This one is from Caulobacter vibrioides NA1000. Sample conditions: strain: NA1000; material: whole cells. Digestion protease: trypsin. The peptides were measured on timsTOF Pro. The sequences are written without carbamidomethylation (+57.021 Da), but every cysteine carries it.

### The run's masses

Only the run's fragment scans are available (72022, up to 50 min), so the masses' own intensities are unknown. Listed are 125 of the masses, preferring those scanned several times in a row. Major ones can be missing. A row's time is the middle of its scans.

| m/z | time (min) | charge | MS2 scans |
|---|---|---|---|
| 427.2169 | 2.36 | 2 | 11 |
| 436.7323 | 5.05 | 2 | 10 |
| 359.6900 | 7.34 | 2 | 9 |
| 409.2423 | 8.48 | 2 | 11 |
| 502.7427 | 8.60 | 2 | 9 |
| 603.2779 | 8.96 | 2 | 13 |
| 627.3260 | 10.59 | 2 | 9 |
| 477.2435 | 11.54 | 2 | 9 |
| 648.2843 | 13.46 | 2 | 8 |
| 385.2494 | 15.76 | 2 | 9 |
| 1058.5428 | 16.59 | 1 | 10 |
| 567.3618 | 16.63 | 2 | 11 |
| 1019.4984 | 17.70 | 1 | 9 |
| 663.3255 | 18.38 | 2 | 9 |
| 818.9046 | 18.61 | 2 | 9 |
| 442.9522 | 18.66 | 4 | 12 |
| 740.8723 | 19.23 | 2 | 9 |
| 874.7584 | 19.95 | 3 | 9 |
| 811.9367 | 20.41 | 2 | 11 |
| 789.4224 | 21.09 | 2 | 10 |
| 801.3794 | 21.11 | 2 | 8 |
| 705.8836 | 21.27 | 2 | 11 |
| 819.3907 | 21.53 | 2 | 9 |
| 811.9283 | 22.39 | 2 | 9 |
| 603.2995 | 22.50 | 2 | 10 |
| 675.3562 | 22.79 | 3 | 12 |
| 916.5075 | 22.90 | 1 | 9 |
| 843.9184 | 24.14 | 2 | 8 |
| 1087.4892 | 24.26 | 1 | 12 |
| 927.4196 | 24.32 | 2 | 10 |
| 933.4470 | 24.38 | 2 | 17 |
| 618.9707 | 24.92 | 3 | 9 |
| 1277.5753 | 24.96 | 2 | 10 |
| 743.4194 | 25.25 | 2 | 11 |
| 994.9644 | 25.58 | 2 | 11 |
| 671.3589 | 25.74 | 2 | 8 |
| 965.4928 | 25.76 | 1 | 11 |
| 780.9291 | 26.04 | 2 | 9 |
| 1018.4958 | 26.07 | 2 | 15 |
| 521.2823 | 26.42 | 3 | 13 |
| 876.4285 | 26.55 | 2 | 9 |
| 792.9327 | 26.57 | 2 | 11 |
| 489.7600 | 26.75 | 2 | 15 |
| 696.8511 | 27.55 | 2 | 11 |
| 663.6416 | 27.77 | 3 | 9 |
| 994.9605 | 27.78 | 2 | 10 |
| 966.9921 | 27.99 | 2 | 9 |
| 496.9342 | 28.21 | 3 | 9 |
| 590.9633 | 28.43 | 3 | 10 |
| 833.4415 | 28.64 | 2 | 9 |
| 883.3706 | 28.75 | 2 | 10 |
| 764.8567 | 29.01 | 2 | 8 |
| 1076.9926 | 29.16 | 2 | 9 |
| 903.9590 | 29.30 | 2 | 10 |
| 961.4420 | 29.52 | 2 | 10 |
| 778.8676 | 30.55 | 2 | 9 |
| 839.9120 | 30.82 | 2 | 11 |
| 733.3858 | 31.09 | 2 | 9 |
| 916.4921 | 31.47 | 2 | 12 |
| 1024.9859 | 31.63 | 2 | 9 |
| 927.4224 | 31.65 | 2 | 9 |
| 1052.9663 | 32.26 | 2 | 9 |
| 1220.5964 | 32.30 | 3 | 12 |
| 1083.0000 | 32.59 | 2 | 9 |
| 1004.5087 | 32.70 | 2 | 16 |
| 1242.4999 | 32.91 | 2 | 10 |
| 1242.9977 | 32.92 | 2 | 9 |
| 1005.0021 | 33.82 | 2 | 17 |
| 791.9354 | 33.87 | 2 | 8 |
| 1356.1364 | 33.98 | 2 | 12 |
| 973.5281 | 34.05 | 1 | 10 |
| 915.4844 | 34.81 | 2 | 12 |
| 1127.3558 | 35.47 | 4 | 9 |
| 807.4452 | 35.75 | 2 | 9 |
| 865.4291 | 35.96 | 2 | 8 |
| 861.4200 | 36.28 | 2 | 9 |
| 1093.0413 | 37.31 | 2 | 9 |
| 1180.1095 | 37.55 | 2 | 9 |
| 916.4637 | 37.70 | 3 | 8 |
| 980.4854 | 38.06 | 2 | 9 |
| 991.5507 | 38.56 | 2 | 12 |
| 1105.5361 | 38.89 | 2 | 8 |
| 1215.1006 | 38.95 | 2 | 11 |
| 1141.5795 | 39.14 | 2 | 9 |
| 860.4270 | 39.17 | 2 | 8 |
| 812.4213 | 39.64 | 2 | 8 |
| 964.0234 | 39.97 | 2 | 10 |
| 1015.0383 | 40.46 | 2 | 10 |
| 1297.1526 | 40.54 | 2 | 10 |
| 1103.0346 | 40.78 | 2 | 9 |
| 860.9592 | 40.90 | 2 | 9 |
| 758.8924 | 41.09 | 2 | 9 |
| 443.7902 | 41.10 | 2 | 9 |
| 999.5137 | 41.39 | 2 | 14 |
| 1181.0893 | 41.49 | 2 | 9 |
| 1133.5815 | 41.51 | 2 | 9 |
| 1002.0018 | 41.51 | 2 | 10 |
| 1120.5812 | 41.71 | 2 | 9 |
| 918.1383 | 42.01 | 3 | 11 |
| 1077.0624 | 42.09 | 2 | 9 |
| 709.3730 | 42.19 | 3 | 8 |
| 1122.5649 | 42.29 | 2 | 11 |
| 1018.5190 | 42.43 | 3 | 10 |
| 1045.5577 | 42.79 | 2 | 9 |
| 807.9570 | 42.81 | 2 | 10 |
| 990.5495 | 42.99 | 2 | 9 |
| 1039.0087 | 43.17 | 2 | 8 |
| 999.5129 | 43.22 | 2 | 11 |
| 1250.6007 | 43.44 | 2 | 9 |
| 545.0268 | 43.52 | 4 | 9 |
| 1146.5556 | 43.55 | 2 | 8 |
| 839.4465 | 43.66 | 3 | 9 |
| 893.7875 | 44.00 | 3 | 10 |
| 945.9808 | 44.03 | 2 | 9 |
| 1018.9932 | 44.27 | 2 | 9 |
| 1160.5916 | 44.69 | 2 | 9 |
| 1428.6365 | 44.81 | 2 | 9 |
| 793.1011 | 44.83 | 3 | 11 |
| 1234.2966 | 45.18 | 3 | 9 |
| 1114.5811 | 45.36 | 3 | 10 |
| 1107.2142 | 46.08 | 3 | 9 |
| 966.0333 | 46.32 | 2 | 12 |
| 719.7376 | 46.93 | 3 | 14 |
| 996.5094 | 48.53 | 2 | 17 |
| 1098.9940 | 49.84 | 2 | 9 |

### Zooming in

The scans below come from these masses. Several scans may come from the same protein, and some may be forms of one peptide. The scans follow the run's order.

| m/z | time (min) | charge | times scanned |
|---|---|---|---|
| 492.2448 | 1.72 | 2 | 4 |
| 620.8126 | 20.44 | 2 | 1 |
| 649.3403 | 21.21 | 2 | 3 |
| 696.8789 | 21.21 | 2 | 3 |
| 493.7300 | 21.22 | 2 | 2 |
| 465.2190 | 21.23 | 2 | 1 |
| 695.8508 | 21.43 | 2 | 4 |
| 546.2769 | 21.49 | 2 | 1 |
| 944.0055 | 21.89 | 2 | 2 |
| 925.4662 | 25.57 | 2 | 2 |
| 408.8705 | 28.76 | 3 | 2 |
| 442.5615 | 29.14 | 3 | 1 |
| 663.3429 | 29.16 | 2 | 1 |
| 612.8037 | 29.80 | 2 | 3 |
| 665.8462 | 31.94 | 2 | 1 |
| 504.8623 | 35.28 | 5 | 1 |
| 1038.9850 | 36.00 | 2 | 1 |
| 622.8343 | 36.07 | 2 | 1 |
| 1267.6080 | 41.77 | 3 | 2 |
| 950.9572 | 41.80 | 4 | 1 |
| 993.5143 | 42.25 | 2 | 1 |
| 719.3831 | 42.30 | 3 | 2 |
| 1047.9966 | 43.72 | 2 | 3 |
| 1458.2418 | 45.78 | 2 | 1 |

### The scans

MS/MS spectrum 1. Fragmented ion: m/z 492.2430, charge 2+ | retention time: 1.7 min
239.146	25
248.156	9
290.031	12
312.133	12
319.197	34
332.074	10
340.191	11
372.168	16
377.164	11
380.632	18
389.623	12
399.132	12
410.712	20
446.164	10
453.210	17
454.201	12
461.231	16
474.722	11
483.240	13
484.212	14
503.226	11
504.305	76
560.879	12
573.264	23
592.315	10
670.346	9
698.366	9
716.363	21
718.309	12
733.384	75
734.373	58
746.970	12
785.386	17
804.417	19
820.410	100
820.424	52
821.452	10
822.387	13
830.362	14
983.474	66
Labelled peaks: y2 +TK (248.156); y3 +A (319.197); y5 +GK (504.305); y7 +ND (733.384); y8 +S (820.410); y8^2 (410.712); y7-17 (716.363); b7-18 (718.309); prec-18^2 (483.240); prec (983.474)
Interpretation: YSNDGKATK
ID confidence: secure, 99%
Runners-up: n/a
Source protein: Outer membrane protein (CCNA_03609, A0A0H3CCM9)

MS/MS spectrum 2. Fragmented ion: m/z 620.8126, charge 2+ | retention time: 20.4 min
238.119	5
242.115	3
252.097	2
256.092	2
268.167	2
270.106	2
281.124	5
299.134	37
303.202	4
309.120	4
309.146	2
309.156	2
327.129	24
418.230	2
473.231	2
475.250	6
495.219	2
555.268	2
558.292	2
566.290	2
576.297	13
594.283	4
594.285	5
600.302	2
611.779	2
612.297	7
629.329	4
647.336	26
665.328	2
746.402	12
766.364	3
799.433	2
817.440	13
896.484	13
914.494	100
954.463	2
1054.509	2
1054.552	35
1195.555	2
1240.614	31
Labelled peaks: y3 +GVK (303.202); y4 +D (418.230); y5 +G (475.250); y6 +T (576.297); y7 +A (647.336); y8 +V (746.402); y9 +A (817.440); y10 +P (914.494); y12 +S(-18.01)A (1054.552); b3 +GES(-18.01) (256.092); b4 +A (327.129); b6 +PA (495.219); b7 +V (594.285); b8 +A (665.328); y6-18 (558.292); y7-18 (629.329); y9-18 (799.433); y10-18 (896.484); b4-18 (309.120); a4 (299.134); a7 (566.290); prec-17^2 (612.297); prec (1240.614); internal S(-18.01)AP (238.119); internal ES(-18.01)A-18 (252.097); internal PAV (268.167); internal ES(-18.01)A (270.106); internal S(-18.01)APA (309.156)
Interpretation: GES(-18.01)APAVATGDGVK
ID confidence: probable, 85%
Runners-up: something unlisted (outside chance, 15%)
Source protein: Outer membrane protein (CCNA_03609, A0A0H3CCM9)

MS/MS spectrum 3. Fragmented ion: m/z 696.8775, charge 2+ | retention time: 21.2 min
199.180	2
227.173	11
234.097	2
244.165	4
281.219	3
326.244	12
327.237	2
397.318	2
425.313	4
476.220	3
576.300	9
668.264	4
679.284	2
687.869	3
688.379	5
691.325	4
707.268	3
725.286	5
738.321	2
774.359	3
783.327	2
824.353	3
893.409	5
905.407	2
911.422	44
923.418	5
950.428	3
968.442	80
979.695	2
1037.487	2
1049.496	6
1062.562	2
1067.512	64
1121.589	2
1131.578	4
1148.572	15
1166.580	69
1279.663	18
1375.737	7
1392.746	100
Labelled peaks: y2 +PK (244.165); y6 (576.300); y7 +D (691.325); y8 +T(-18.01) (774.359); y9 +H (911.422); y10 +G (968.442); y11 +V (1067.512); y12 +V (1166.580); y13 +I (1279.663); b2 +II (227.173); b3 +V (326.244); b4 +V (425.313); b11 (1062.562); y9-18 (893.409); y10-18 (950.428); y11-18 (1049.496); y12-18 (1148.572); b12-18 (1131.578); a2 (199.180); a4 (397.318); prec-18^2 (687.869); prec (1392.746)
Interpretation: IIVVGHT(-18.01)DTSGSPK
ID confidence: probable, 85%
Runners-up: something unlisted (outside chance, 15%)
Source protein: Outer membrane protein (CCNA_03609, A0A0H3CCM9)

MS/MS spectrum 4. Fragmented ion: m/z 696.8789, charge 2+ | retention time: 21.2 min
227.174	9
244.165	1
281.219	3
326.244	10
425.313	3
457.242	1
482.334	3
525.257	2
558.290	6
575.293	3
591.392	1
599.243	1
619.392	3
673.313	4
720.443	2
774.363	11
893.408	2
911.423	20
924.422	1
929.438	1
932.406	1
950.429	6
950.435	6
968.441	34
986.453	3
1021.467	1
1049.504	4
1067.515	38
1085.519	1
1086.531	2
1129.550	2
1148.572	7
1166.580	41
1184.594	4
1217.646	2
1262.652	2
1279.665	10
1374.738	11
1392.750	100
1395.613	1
Labelled peaks: y2 +PK (244.165); y5 +S(-18.01)GS (457.242); y6 +T (558.290); y7 +D (673.313); y8 +T (774.363); y9 +H (911.423); y10 +G (968.441); y11 +V (1067.515); y12 +V (1166.580); y13 +I (1279.665); b2 +II (227.174); b3 +V (326.244); b4 +V (425.313); b5 +G (482.334); b6 +H (619.392); b7 +T (720.443); b12^2 (575.293); y9-18 (893.408); y10-18 (950.435); y11-18 (1049.504); y11-18^2 (525.257); y12-18 (1148.572); prec (1392.750)
Interpretation: IIVVGHTDTS(-18.01)GSPK
ID confidence: uncertain, 40%
Runners-up: IIVVGHTDTSGS(-18.01)PK (outside chance, 35%); IIVVGHTDT(-18.01)SGSPK (outside chance, 10%)
These differ only in where the modification sits.
Source protein: Outer membrane protein (CCNA_03609, A0A0H3CCM9)

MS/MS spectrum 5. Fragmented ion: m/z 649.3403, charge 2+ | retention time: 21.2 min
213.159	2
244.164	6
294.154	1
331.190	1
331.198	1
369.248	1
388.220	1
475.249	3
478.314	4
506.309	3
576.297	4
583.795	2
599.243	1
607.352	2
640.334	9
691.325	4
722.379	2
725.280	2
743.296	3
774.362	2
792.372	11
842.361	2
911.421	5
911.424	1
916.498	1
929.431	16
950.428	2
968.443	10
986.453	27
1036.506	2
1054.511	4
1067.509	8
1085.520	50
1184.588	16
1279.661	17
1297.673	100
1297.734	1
Against scan 3, the neutral mass is about 95.07 Da lighter. The peaks in common include that scan's y2, y6 and y7. Shifted by that mass: scan 3's y13 to 1184.588 (y12 here).
Labelled peaks: y2 +PK (244.164); y3 +S (331.198); y4 +G (388.220); y5 +S (475.249); y6 +T (576.297); y7 +D (691.325); y8 +T (792.372); y9 +H (929.431); y10 +G (986.453); y11 +V (1085.520); y12 +V (1184.588); b2 +IV (213.159); b4 +VG (369.248); b5 +H (506.309); b6 +T (607.352); b7 +D (722.379); b11 (1054.511); y8-18 (774.362); y9-18 (911.421); y10-18 (968.443); y11-18 (1067.509); y12-18^2 (583.795); b11-18 (1036.506); a5 (478.314); prec-18^2 (640.334); prec (1297.673); internal VGH (294.154)
Interpretation: IVVGHTDTSGSPK
ID confidence: secure, 99%
Runners-up: n/a
Source protein: Outer membrane protein (CCNA_03609, A0A0H3CCM9)

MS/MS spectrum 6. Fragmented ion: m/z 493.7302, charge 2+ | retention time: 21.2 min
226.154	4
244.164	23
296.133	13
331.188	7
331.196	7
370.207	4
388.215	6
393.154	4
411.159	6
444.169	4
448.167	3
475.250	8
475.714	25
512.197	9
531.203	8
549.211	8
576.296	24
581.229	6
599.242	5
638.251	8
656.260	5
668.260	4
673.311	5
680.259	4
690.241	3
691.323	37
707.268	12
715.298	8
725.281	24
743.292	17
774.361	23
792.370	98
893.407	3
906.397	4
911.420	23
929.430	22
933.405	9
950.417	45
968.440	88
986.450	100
Compared with scan 5, this peptide measures about 311.22 Da lighter. Recurring here: that scan's y2, y3, y4, y5, y6, y7, y8 and y9. Shifted by that mass: scan 5's b6 to 296.133 (b3 here), b7 to 411.159 (b4 here), b11 to 743.292 (b8 here).
Labelled peaks: y2 +PK (244.164); y3 +S (331.196); y4 +G (388.215); y5 +S (475.250); y6 +T (576.296); y7 +D (691.323); y8 +T (792.370); y9 +H (929.430); b3 +GHT (296.133); b4 +D (411.159); b6 +TS (599.242); b7 +G (656.260); b8 +S (743.292); y2-18 (226.154); y4-18 (370.207); y7-18 (673.311); y8-18 (774.361); y9-18 (911.420); b4-18 (393.154); b6-18 (581.229); b7-18 (638.251); b8-18 (725.281); a8 (715.298); prec (986.450)
Interpretation: GHTDTSGSPK
ID confidence: secure, 99%
Runners-up: n/a
Source protein: Outer membrane protein (CCNA_03609, A0A0H3CCM9)

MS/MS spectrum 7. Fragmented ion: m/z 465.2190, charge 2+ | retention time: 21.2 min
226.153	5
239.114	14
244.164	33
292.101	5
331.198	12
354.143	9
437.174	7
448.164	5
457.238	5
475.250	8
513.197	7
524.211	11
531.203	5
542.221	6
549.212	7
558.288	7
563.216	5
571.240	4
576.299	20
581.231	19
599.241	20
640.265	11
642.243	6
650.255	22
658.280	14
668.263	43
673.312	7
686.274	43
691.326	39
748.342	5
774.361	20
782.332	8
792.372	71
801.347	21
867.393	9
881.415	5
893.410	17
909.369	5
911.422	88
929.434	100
Compared with scan 6, this peptide measures about 57.02 Da lighter. Shared peaks include scan 6's y2, y3, y5, y6, y7 and y8. Shifted by that mass: scan 6's b3 to 239.114 (b2 here), b4 to 354.143 (b3 here), b6 to 542.221 (b5 here), b7 to 599.241 (b6 here), b8 to 686.274 (b7 here).
Labelled peaks: y2 +PK (244.164); y3 +S (331.198); y5 +SG (475.250); y6 +T (576.299); y7 +D (691.326); y8 +T (792.372); b2 +HT (239.114); b3 +D (354.143); b5 +TS (542.221); b6 +G (599.241); b7 +S (686.274); y2-18 (226.153); y5-18 (457.238); y6-18 (558.288); y7-18 (673.312); y8-18 (774.361); b4-18 (437.174); b5-18 (524.211); b6-18 (581.231); b7-18 (668.263); a7 (658.280); prec (929.434)
Interpretation: HTDTSGSPK
ID confidence: secure, 99%
Runners-up: n/a
Source protein: Outer membrane protein (CCNA_03609, A0A0H3CCM9)

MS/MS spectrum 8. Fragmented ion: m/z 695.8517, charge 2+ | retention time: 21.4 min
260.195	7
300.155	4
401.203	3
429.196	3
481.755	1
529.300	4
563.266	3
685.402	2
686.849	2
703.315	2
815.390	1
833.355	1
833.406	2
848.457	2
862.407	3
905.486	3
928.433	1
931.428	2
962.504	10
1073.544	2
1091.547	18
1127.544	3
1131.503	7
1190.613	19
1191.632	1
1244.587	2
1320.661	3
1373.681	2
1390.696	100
Labelled peaks: y2 +LK (260.195); y5 +PGD (529.300); y6 +R (685.402); y7 +Y (848.457); y8 +G (905.486); y9 +G (962.504); y9^2 (481.755); y10 +E (1091.547); y11 +V (1190.613); b3 +AEV (300.155); b4 +E (429.196); b8 (862.407); b11 +PGD (1131.503); b12 +L (1244.587); y10-18 (1073.544); a4 (401.203); prec-18^2 (686.849); prec (1390.696)
Interpretation: AEVEGGYRPGDLK
ID confidence: secure, 99%
Runners-up: n/a
Source protein: Outer membrane protein (CCNA_03609, A0A0H3CCM9)

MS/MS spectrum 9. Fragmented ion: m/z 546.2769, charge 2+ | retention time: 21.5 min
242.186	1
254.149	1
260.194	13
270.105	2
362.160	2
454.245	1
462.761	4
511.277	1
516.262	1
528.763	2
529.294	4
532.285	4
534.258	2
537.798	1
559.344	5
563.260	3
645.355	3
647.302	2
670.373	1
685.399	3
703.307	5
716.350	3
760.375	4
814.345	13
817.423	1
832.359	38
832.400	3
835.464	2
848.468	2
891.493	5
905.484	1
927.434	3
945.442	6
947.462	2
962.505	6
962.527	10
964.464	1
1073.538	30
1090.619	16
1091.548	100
Compared with scan 8, the neutral mass is about 299.15 Da lighter. The peaks in common include that scan's y2, y5, y6, y7, y8 and y9. Shifted by that mass: that scan's b8 to 563.260 (b5 here), b11 to 832.359 (b8 here), b12 to 945.442 (b9 here).
Labelled peaks: y2 +LK (260.194); y5 +PGD (529.294); y6 +R (685.399); y7 +Y (848.468); y8 +G (905.484); y9 +G (962.505); b5 (563.260); b8 +PGD (832.359); b9 +L (945.442); y2-18 (242.186); b8-18 (814.345); b9-18 (927.434); prec (1091.548)
Interpretation: EGGYRPGDLK
ID confidence: secure, 99%
Runners-up: n/a
Source protein: Outer membrane protein (CCNA_03609, A0A0H3CCM9)

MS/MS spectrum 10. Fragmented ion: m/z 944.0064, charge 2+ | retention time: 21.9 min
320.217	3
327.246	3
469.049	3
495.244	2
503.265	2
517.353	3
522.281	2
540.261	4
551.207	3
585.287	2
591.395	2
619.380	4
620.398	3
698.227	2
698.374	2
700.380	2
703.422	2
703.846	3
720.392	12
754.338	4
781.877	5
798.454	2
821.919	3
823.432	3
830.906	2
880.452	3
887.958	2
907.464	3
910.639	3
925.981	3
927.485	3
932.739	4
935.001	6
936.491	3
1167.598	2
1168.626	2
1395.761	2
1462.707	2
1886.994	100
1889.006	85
Labelled peaks: y4 (495.244); y6 +PK (720.392); y14 (1462.707); y16^2 +VV (830.906); b6 (619.380); b9 +TDT (936.491); b12 +SGS (1167.598); y16-18^2 (821.919); b10-18^2 (503.265); prec-18^2 (935.001)
Interpretation: IIVVGHTDTSGSPKYNAK
ID confidence: uncertain, 60%
Runners-up: something unlisted (uncertain, 40%)
Source protein: Outer membrane protein (CCNA_03609, A0A0H3CCM9), if the peptide is right

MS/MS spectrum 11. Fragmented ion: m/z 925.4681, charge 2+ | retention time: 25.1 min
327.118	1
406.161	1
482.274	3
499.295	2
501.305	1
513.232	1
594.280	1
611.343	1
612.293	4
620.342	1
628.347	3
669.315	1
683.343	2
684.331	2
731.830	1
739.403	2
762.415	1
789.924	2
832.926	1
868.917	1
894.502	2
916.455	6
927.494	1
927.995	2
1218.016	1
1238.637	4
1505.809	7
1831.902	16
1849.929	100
Labelled peaks: y4 (499.295); y5 +E (628.347); y12 (1238.637); y15 +PAV (1505.809); b6 (513.232); b7 +V (612.293); b8 +A (683.343); y4-17 (482.274); y6-17 (739.403); y8-18 (894.502); b7-18 (594.280); prec-18^2 (916.455)
Interpretation: GESAPAVAT(-18.01)GDGVKEPLNR
ID confidence: outside chance, 20%
Runners-up: GESAPAVATGD(-18.01)GVKEPLNR (outside chance, 10%); something unlisted (favoured, 70%)
These differ only in where the modification sits.
Source protein: Outer membrane protein (CCNA_03609, A0A0H3CCM9), if the peptide is right

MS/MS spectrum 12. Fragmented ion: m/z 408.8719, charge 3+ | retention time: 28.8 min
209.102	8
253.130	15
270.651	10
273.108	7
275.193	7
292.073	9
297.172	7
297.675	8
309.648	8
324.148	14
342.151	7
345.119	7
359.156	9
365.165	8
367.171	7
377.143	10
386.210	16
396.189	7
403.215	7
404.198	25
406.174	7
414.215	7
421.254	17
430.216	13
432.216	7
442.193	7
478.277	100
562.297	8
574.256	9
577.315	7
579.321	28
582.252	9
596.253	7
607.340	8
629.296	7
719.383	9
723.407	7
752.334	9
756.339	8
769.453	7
Labelled peaks: y3 +FVR (421.254); y4 +G (478.277); y5 +T (579.321); y5-17 (562.297); b4-18 (442.193); b6-18^2 (365.165); internal DKD (359.156)
Interpretation: TDKDWTGFVR
ID confidence: probable, 90%
Runners-up: n/a
Source protein: Outer membrane protein (CCNA_03609, A0A0H3CCM9)

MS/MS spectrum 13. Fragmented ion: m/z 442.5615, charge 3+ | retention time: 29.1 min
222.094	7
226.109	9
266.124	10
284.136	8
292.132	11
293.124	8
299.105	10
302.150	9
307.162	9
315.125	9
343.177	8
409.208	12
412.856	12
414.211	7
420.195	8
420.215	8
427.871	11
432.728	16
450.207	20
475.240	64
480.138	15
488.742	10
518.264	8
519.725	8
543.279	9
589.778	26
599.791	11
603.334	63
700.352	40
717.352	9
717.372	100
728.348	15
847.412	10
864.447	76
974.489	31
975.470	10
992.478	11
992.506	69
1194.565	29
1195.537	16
Labelled peaks: y3 +NWR (475.240); y4 +K (603.334); y5 +N (717.372); y6 +F (864.447); y6^2 (432.728); y7 +Q (992.506); y5-17 (700.352); y6-17 (847.412); y7-17 (975.470)
Interpretation: LGYQFNKNWR
ID confidence: secure, 99%
Runners-up: n/a
Source protein: Outer membrane protein (CCNA_03609, A0A0H3CCM9)

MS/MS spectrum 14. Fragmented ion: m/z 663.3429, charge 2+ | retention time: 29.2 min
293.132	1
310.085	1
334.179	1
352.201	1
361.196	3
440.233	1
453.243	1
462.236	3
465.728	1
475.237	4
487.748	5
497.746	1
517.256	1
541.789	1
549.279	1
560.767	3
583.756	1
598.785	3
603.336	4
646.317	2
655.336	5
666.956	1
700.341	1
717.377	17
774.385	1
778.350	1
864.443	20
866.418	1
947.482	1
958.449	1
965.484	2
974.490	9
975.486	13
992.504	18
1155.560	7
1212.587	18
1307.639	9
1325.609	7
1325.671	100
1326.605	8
The same neutral mass as scan 13, in a different charge state and at about the same time. The peaks in common include scan 13's y3, y4, y5, y6 and y7.
Labelled peaks: y2 +WR (361.196); y3 +N (475.237); y4 +K (603.336); y5 +N (717.377); y6 +F (864.443); y7 +Q (992.504); y8 +Y (1155.560); y9 +G (1212.587); b3 +LGY (334.179); b4 +Q (462.236); b8 (965.484); y5-17 (700.341); y7-17 (975.486); b8-18 (947.482); prec (1325.671)
Interpretation: LGYQFNKNWR
ID confidence: secure, 99%
Runners-up: n/a
Source protein: Outer membrane protein (CCNA_03609, A0A0H3CCM9)

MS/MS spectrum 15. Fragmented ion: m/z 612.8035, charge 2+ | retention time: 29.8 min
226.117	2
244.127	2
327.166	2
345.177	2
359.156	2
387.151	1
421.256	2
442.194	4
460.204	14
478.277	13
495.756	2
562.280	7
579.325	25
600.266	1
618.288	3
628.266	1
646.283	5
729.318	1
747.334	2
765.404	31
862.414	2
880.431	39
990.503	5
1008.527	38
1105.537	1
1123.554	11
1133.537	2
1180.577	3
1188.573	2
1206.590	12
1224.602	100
Same neutral mass as scan 12, at another charge. Shared peaks include that scan's y3, y4 and y5.
Labelled peaks: y3 +FVR (421.256); y4 +G (478.277); y5 +T (579.325); y6 +W (765.404); y7 +D (880.431); y8 +K (1008.527); y9 +D (1123.554); y9^2 (562.280); b3 +TDK (345.177); b4 +D (460.204); b5 +W (646.283); b6 +T (747.334); y7-18 (862.414); y8-18^2 (495.756); y9-18 (1105.537); b3-18 (327.166); b4-18 (442.194); b6-18 (729.318); a5 (618.288); prec (1224.602); internal DK (244.127); internal DKD (359.156)
Interpretation: TDKDWTGFVR
ID confidence: secure, 99%
Runners-up: n/a
Source protein: Outer membrane protein (CCNA_03609, A0A0H3CCM9)

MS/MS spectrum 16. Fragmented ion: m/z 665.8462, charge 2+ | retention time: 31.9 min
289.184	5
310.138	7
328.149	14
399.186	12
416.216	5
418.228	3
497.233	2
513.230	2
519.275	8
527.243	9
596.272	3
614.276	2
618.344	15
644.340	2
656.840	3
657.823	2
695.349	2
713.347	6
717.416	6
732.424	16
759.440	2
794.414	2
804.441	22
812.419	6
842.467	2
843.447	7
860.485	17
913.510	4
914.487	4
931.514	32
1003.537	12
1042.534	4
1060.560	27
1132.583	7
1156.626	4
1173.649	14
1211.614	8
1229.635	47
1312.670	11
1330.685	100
Labelled peaks: y3 +AAK (289.184); y4 +E (418.228); y5 +T (519.275); y6 +V (618.344); y7 +V (717.416); y8 +S (804.441); y10 +AQ (1003.537); y11 +E (1132.583); y12 +P (1229.635); b3 +TPE (328.149); b4 +A (399.186); b5 +Q (527.243); b6 +S (614.276); b7 +V (713.347); b8 +V (812.419); y9-18 (914.487); y12-18 (1211.614); b3-18 (310.138); b6-18 (596.272); prec-18^2 (656.840); prec (1330.685); internal PEAQS (513.230)
Interpretation: TPEAQSVVTEAAK
ID confidence: secure, 99%
Runners-up: n/a
Source protein: Outer membrane protein (CCNA_03609, A0A0H3CCM9)

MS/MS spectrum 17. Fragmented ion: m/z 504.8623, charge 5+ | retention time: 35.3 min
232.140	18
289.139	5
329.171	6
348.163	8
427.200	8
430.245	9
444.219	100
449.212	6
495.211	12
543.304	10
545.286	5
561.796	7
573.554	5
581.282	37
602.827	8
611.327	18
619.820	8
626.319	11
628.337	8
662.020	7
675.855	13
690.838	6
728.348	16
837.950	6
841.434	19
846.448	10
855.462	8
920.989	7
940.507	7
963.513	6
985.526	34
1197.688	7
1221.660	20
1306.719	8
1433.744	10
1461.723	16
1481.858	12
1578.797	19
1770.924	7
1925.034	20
Labelled peaks: y2 +GR (232.140); y4 +PD (444.219); y5 +H (581.282); y6 +F (728.348); y7 +L (841.434); y8 +V (940.507); y17 (1925.034); y4-17 (427.200)
Interpretation: TELDHPQHRPNVGVVLFHPDGR
ID confidence: probable, 90%
Runners-up: n/a
Source protein: RNA pyrophosphohydrolase (rppH, B8H5H3)

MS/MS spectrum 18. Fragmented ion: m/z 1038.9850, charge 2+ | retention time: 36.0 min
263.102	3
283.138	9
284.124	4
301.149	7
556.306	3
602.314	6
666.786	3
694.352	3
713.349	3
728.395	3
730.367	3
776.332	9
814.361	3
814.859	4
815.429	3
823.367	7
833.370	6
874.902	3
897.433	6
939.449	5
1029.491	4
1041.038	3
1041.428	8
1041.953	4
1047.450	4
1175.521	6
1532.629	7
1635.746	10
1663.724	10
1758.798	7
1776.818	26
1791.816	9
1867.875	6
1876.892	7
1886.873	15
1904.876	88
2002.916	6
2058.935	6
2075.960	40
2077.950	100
Labelled peaks: y3 +QPG (301.149); y8 (728.395); y9 +S (815.429); b9 (1047.450); b10 +Q (1175.521); b16 (1663.724); b17 +L (1776.818); b18 +Q (1904.876); y3-18 (283.138); y3-17 (284.124); b12-17^2 (666.786); b15-18 (1532.629); b16-18^2 (823.367); b17-18 (1758.798); b18-18 (1886.873); a16 (1635.746); a18 (1876.892)
Interpretation: YLTGSDHSWQSSGSGLLQPG
ID confidence: probable, 90%
Runners-up: n/a
Source protein: Outer membrane protein (CCNA_03609, A0A0H3CCM9)

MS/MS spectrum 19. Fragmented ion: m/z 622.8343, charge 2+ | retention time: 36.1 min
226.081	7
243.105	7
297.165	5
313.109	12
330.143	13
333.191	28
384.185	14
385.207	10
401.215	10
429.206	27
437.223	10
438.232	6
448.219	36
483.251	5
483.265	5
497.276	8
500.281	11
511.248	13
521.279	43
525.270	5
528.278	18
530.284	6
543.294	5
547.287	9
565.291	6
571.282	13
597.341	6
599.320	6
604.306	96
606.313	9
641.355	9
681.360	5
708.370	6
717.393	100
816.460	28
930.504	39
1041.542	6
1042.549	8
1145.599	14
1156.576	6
Labelled peaks: y2 +WK (333.191); y3 +D (448.219); y4 +V (547.287); y5 +G (604.306); y6 +L (717.393); y7 +V (816.460); y8 +N (930.504); y10 +SQ (1145.599); b4 (429.206); b5 +V (528.278); b6 +L (641.355); y9-17 (1041.542); b5-17 (511.248); b7-17 (681.360); a4 (401.215); a5 (500.281); internal SQN (330.143); internal LGVD (385.207)
Interpretation: VSQNVLGVDWK
ID confidence: secure, 99%
Runners-up: n/a
Source protein: Outer membrane protein (CCNA_03609, A0A0H3CCM9)

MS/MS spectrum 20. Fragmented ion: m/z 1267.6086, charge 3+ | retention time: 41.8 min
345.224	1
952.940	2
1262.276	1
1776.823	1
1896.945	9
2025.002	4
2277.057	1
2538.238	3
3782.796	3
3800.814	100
Labelled peaks: y3 +GLR (345.224); y18 (1896.945); y19 +Q (2025.002); b17 (1776.823); b18^2 +Q (952.940); b22 (2277.057); prec (3800.814)
Interpretation: YLTGSDHSWQSSGSGLLQPGAFSGQYTDQSLTVGLR
ID confidence: uncertain, 60%
Runners-up: something unlisted (uncertain, 40%)
Source protein: Outer membrane protein (CCNA_03609, A0A0H3CCM9), if the peptide is right

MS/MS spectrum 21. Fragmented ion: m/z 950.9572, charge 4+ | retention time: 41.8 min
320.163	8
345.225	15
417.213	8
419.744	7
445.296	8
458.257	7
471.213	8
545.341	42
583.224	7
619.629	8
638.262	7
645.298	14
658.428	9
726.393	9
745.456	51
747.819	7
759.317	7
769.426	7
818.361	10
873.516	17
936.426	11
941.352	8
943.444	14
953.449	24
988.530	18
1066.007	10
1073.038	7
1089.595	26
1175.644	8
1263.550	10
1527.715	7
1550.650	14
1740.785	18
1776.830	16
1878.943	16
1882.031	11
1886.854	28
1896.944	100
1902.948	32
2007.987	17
Labelled peaks: y3 +GLR (345.225); y5 +TV (545.341); y6 +L (658.428); y7 +S (745.456); y8 +Q (873.516); y9 +D (988.530); y10 +T (1089.595); y18 (1896.944); b15 (1550.650); b17 +LL (1776.830); y18-18 (1878.943); y19-17 (2007.987); b4-18 (417.213); b18-18 (1886.854)
Interpretation: YLTGSDHSWQSSGSGLLQPGAFSGQYTDQSLTVGLR
ID confidence: probable, 90%
Runners-up: n/a
Source protein: Outer membrane protein (CCNA_03609, A0A0H3CCM9)

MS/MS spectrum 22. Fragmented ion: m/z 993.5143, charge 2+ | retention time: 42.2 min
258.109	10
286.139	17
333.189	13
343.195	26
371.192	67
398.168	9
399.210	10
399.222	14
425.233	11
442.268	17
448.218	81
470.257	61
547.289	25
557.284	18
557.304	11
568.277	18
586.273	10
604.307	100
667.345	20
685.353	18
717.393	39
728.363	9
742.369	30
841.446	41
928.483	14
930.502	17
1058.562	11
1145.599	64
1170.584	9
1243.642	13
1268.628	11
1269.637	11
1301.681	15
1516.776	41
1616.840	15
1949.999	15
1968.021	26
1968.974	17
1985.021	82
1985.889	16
Compared with scan 19, the neutral mass is about 741.36 Da heavier. The peaks in common include scan 19's y2, y3, y4, y5, y6, y8 and y10. Shifted by that mass: that scan's b4 to 1170.584 (b12 here), b5 to 1269.637 (b13 here).
Labelled peaks: y2 +WK (333.189); y3 +D (448.218); y4 +V (547.289); y5 +G (604.307); y6 +L (717.393); y8 +NV (930.502); y9 +Q (1058.562); y10 +S (1145.599); y12 +GV (1301.681); y14 +SQ (1516.776); b3 +ADA (258.109); b4 +L (371.192); b5 +V (470.257); b6 +S (557.284); b7 +Q (685.353); b8 +G (742.369); b9 +V (841.446); b10 +S (928.483); b12 +QN (1170.584); b13 +V (1269.637); b7-18 (667.345); a4 (343.195); a5 (442.268); internal DALV (399.222)
Interpretation: ADALVSQGVSQNVLGVDWK
ID confidence: secure, 99%
Runners-up: n/a
Source protein: Outer membrane protein (CCNA_03609, A0A0H3CCM9)

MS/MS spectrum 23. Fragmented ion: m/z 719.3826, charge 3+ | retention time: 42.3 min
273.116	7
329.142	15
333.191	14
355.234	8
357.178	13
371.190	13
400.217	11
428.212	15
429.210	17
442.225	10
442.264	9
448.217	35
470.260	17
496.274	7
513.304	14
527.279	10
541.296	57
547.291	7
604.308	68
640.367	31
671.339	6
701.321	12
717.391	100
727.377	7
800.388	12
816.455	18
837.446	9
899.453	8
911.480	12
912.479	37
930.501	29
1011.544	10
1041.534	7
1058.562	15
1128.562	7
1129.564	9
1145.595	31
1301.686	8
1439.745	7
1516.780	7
Against scan 22, the neutral mass is about 170.11 Da heavier. Shared peaks include that scan's y4, y5, y6, y8, y9, y10, y12 and y14. Shifted by that mass: scan 22's b3 to 428.212 (b5 here), b4 to 541.296 (b6 here), b5 to 640.367 (b7 here), b8 to 912.479 (b10 here), b9 to 1011.544 (b11 here).
Labelled peaks: y2 +WK (333.191); y3 +D (448.217); y4 +V (547.291); y5 +G (604.308); y6 +L (717.391); y7 +V (816.455); y8 +N (930.501); y9 +Q (1058.562); y10 +S (1145.595); y12 +GV (1301.686); y14 +SQ (1516.780); b4 (357.178); b5 +A (428.212); b6 +L (541.296); b7 +V (640.367); b10 +SQG (912.479); b11 +V (1011.544); b15 (1439.745); y7-17^2 (400.217); y9-17 (1041.534); y10-17 (1128.562); b9-18 (837.446); a6 (513.304); internal ADAL (371.190); internal VSQN (429.210); y10-17+i (1129.564)
Interpretation: AVADALVSQGVSQNVLGVDWK
ID confidence: secure, 99%
Runners-up: n/a
Source protein: Outer membrane protein (CCNA_03609, A0A0H3CCM9)

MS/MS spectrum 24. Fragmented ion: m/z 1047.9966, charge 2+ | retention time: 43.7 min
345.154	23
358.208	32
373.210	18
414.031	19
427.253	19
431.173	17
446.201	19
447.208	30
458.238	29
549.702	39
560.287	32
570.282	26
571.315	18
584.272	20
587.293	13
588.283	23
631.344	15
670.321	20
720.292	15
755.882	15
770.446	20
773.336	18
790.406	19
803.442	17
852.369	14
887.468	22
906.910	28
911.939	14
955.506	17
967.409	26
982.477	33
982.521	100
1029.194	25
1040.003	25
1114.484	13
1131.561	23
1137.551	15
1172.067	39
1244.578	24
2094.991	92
Labelled peaks: y3 +NPK (358.208); y5 +MA (560.287); y9 (982.521); y11 +DF (1244.578); b5 (587.293); b6-18 (670.321); prec (2094.991); internal GWIT (458.238)
Interpretation: TEGWITYDFPPEVMANPK
ID confidence: probable, 90%
Runners-up: n/a
Source protein: RNA pyrophosphohydrolase (rppH, B8H5H3)

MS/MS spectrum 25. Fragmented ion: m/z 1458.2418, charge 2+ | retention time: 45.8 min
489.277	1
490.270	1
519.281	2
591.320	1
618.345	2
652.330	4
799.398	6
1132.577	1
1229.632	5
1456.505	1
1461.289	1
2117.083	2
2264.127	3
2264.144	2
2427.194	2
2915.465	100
Compared with scan 16, this peptide measures about 1584.79 Da heavier. The peaks in common include that scan's y5, y6, y11 and y12.
Labelled peaks: y5 (519.281); y6 +V (618.345); y11 (1132.577); y12 +P (1229.632); y20 (2117.083); y21 +F (2264.144); y22 +Y (2427.194); b4 (489.277); b5 +Y (652.330); b6 +F (799.398); prec (2915.465)
Interpretation: EFIVYFPFDQSVLTPEAQSVVTEAAK
ID confidence: probable, 90%
Runners-up: n/a
Source protein: Outer membrane protein (CCNA_03609, A0A0H3CCM9)

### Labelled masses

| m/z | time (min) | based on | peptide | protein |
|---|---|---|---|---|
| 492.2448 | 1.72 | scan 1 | YSNDGKATK | Outer membrane protein (A0A0H3CCM9) |
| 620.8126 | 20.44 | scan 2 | GES(-18.01)APAVATGDGVK | Outer membrane protein (A0A0H3CCM9) |
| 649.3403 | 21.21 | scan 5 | IVVGHTDTSGSPK | Outer membrane protein (A0A0H3CCM9) |
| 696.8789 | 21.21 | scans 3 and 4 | IIVVGHT(-18.01)DTSGSPK | Outer membrane protein (A0A0H3CCM9) |
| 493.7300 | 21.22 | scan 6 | GHTDTSGSPK | Outer membrane protein (A0A0H3CCM9) |
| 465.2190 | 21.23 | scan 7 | HTDTSGSPK | Outer membrane protein (A0A0H3CCM9) |
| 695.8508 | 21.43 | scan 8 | AEVEGGYRPGDLK | Outer membrane protein (A0A0H3CCM9) |
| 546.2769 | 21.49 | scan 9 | EGGYRPGDLK | Outer membrane protein (A0A0H3CCM9) |
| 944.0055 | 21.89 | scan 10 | IIVVGHTDTSGSPKYNAK (uncertain) | Outer membrane protein (A0A0H3CCM9), if the peptide is right |
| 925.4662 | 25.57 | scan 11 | GESAPAVAT(-18.01)GDGVKEPLNR (only a guess) | Outer membrane protein (A0A0H3CCM9), if the peptide is right |
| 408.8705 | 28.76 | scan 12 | TDKDWTGFVR | Outer membrane protein (A0A0H3CCM9) |
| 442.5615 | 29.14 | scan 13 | LGYQFNKNWR | Outer membrane protein (A0A0H3CCM9) |
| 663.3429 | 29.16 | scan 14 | LGYQFNKNWR | Outer membrane protein (A0A0H3CCM9) |
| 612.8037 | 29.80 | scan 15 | TDKDWTGFVR | Outer membrane protein (A0A0H3CCM9) |
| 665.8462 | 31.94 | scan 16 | TPEAQSVVTEAAK | Outer membrane protein (A0A0H3CCM9) |
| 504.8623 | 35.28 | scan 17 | TELDHPQHRPNVGVVLFHPDGR | rppH |
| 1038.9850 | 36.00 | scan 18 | YLTGSDHSWQSSGSGLLQPG | Outer membrane protein (A0A0H3CCM9) |
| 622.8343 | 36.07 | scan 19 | VSQNVLGVDWK | Outer membrane protein (A0A0H3CCM9) |
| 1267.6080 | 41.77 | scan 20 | YLTGSDHSWQSSGSGLLQPGAFSGQYTDQSLTVGLR (uncertain) | Outer membrane protein (A0A0H3CCM9), if the peptide is right |
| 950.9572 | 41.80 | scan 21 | YLTGSDHSWQSSGSGLLQPGAFSGQYTDQSLTVGLR | Outer membrane protein (A0A0H3CCM9) |
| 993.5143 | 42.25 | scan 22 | ADALVSQGVSQNVLGVDWK | Outer membrane protein (A0A0H3CCM9) |
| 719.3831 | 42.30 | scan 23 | AVADALVSQGVSQNVLGVDWK | Outer membrane protein (A0A0H3CCM9) |
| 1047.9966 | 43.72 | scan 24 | TEGWITYDFPPEVMANPK | rppH |
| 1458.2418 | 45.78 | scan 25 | EFIVYFPFDQSVLTPEAQSVVTEAAK | Outer membrane protein (A0A0H3CCM9) |

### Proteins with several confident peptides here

- Scans 1, 2, 3, 4, 5, 6, 7, 8, 9, 12, 13, 14, 15, 16, 18, 19, 21, 22, 23 and 25: 17 peptides of Outer membrane protein (CCNA_03609, A0A0H3CCM9). These scans cover residues 61-93, 217-252, 294-342 and 354-388 of its 401 residues. Scans 10, 11 and 20 may belong here too.
- Scans 17 and 24: 2 peptides of RNA pyrophosphohydrolase (rppH, B8H5H3). These scans cover residues 2-23 and 74-91 of its 172 residues.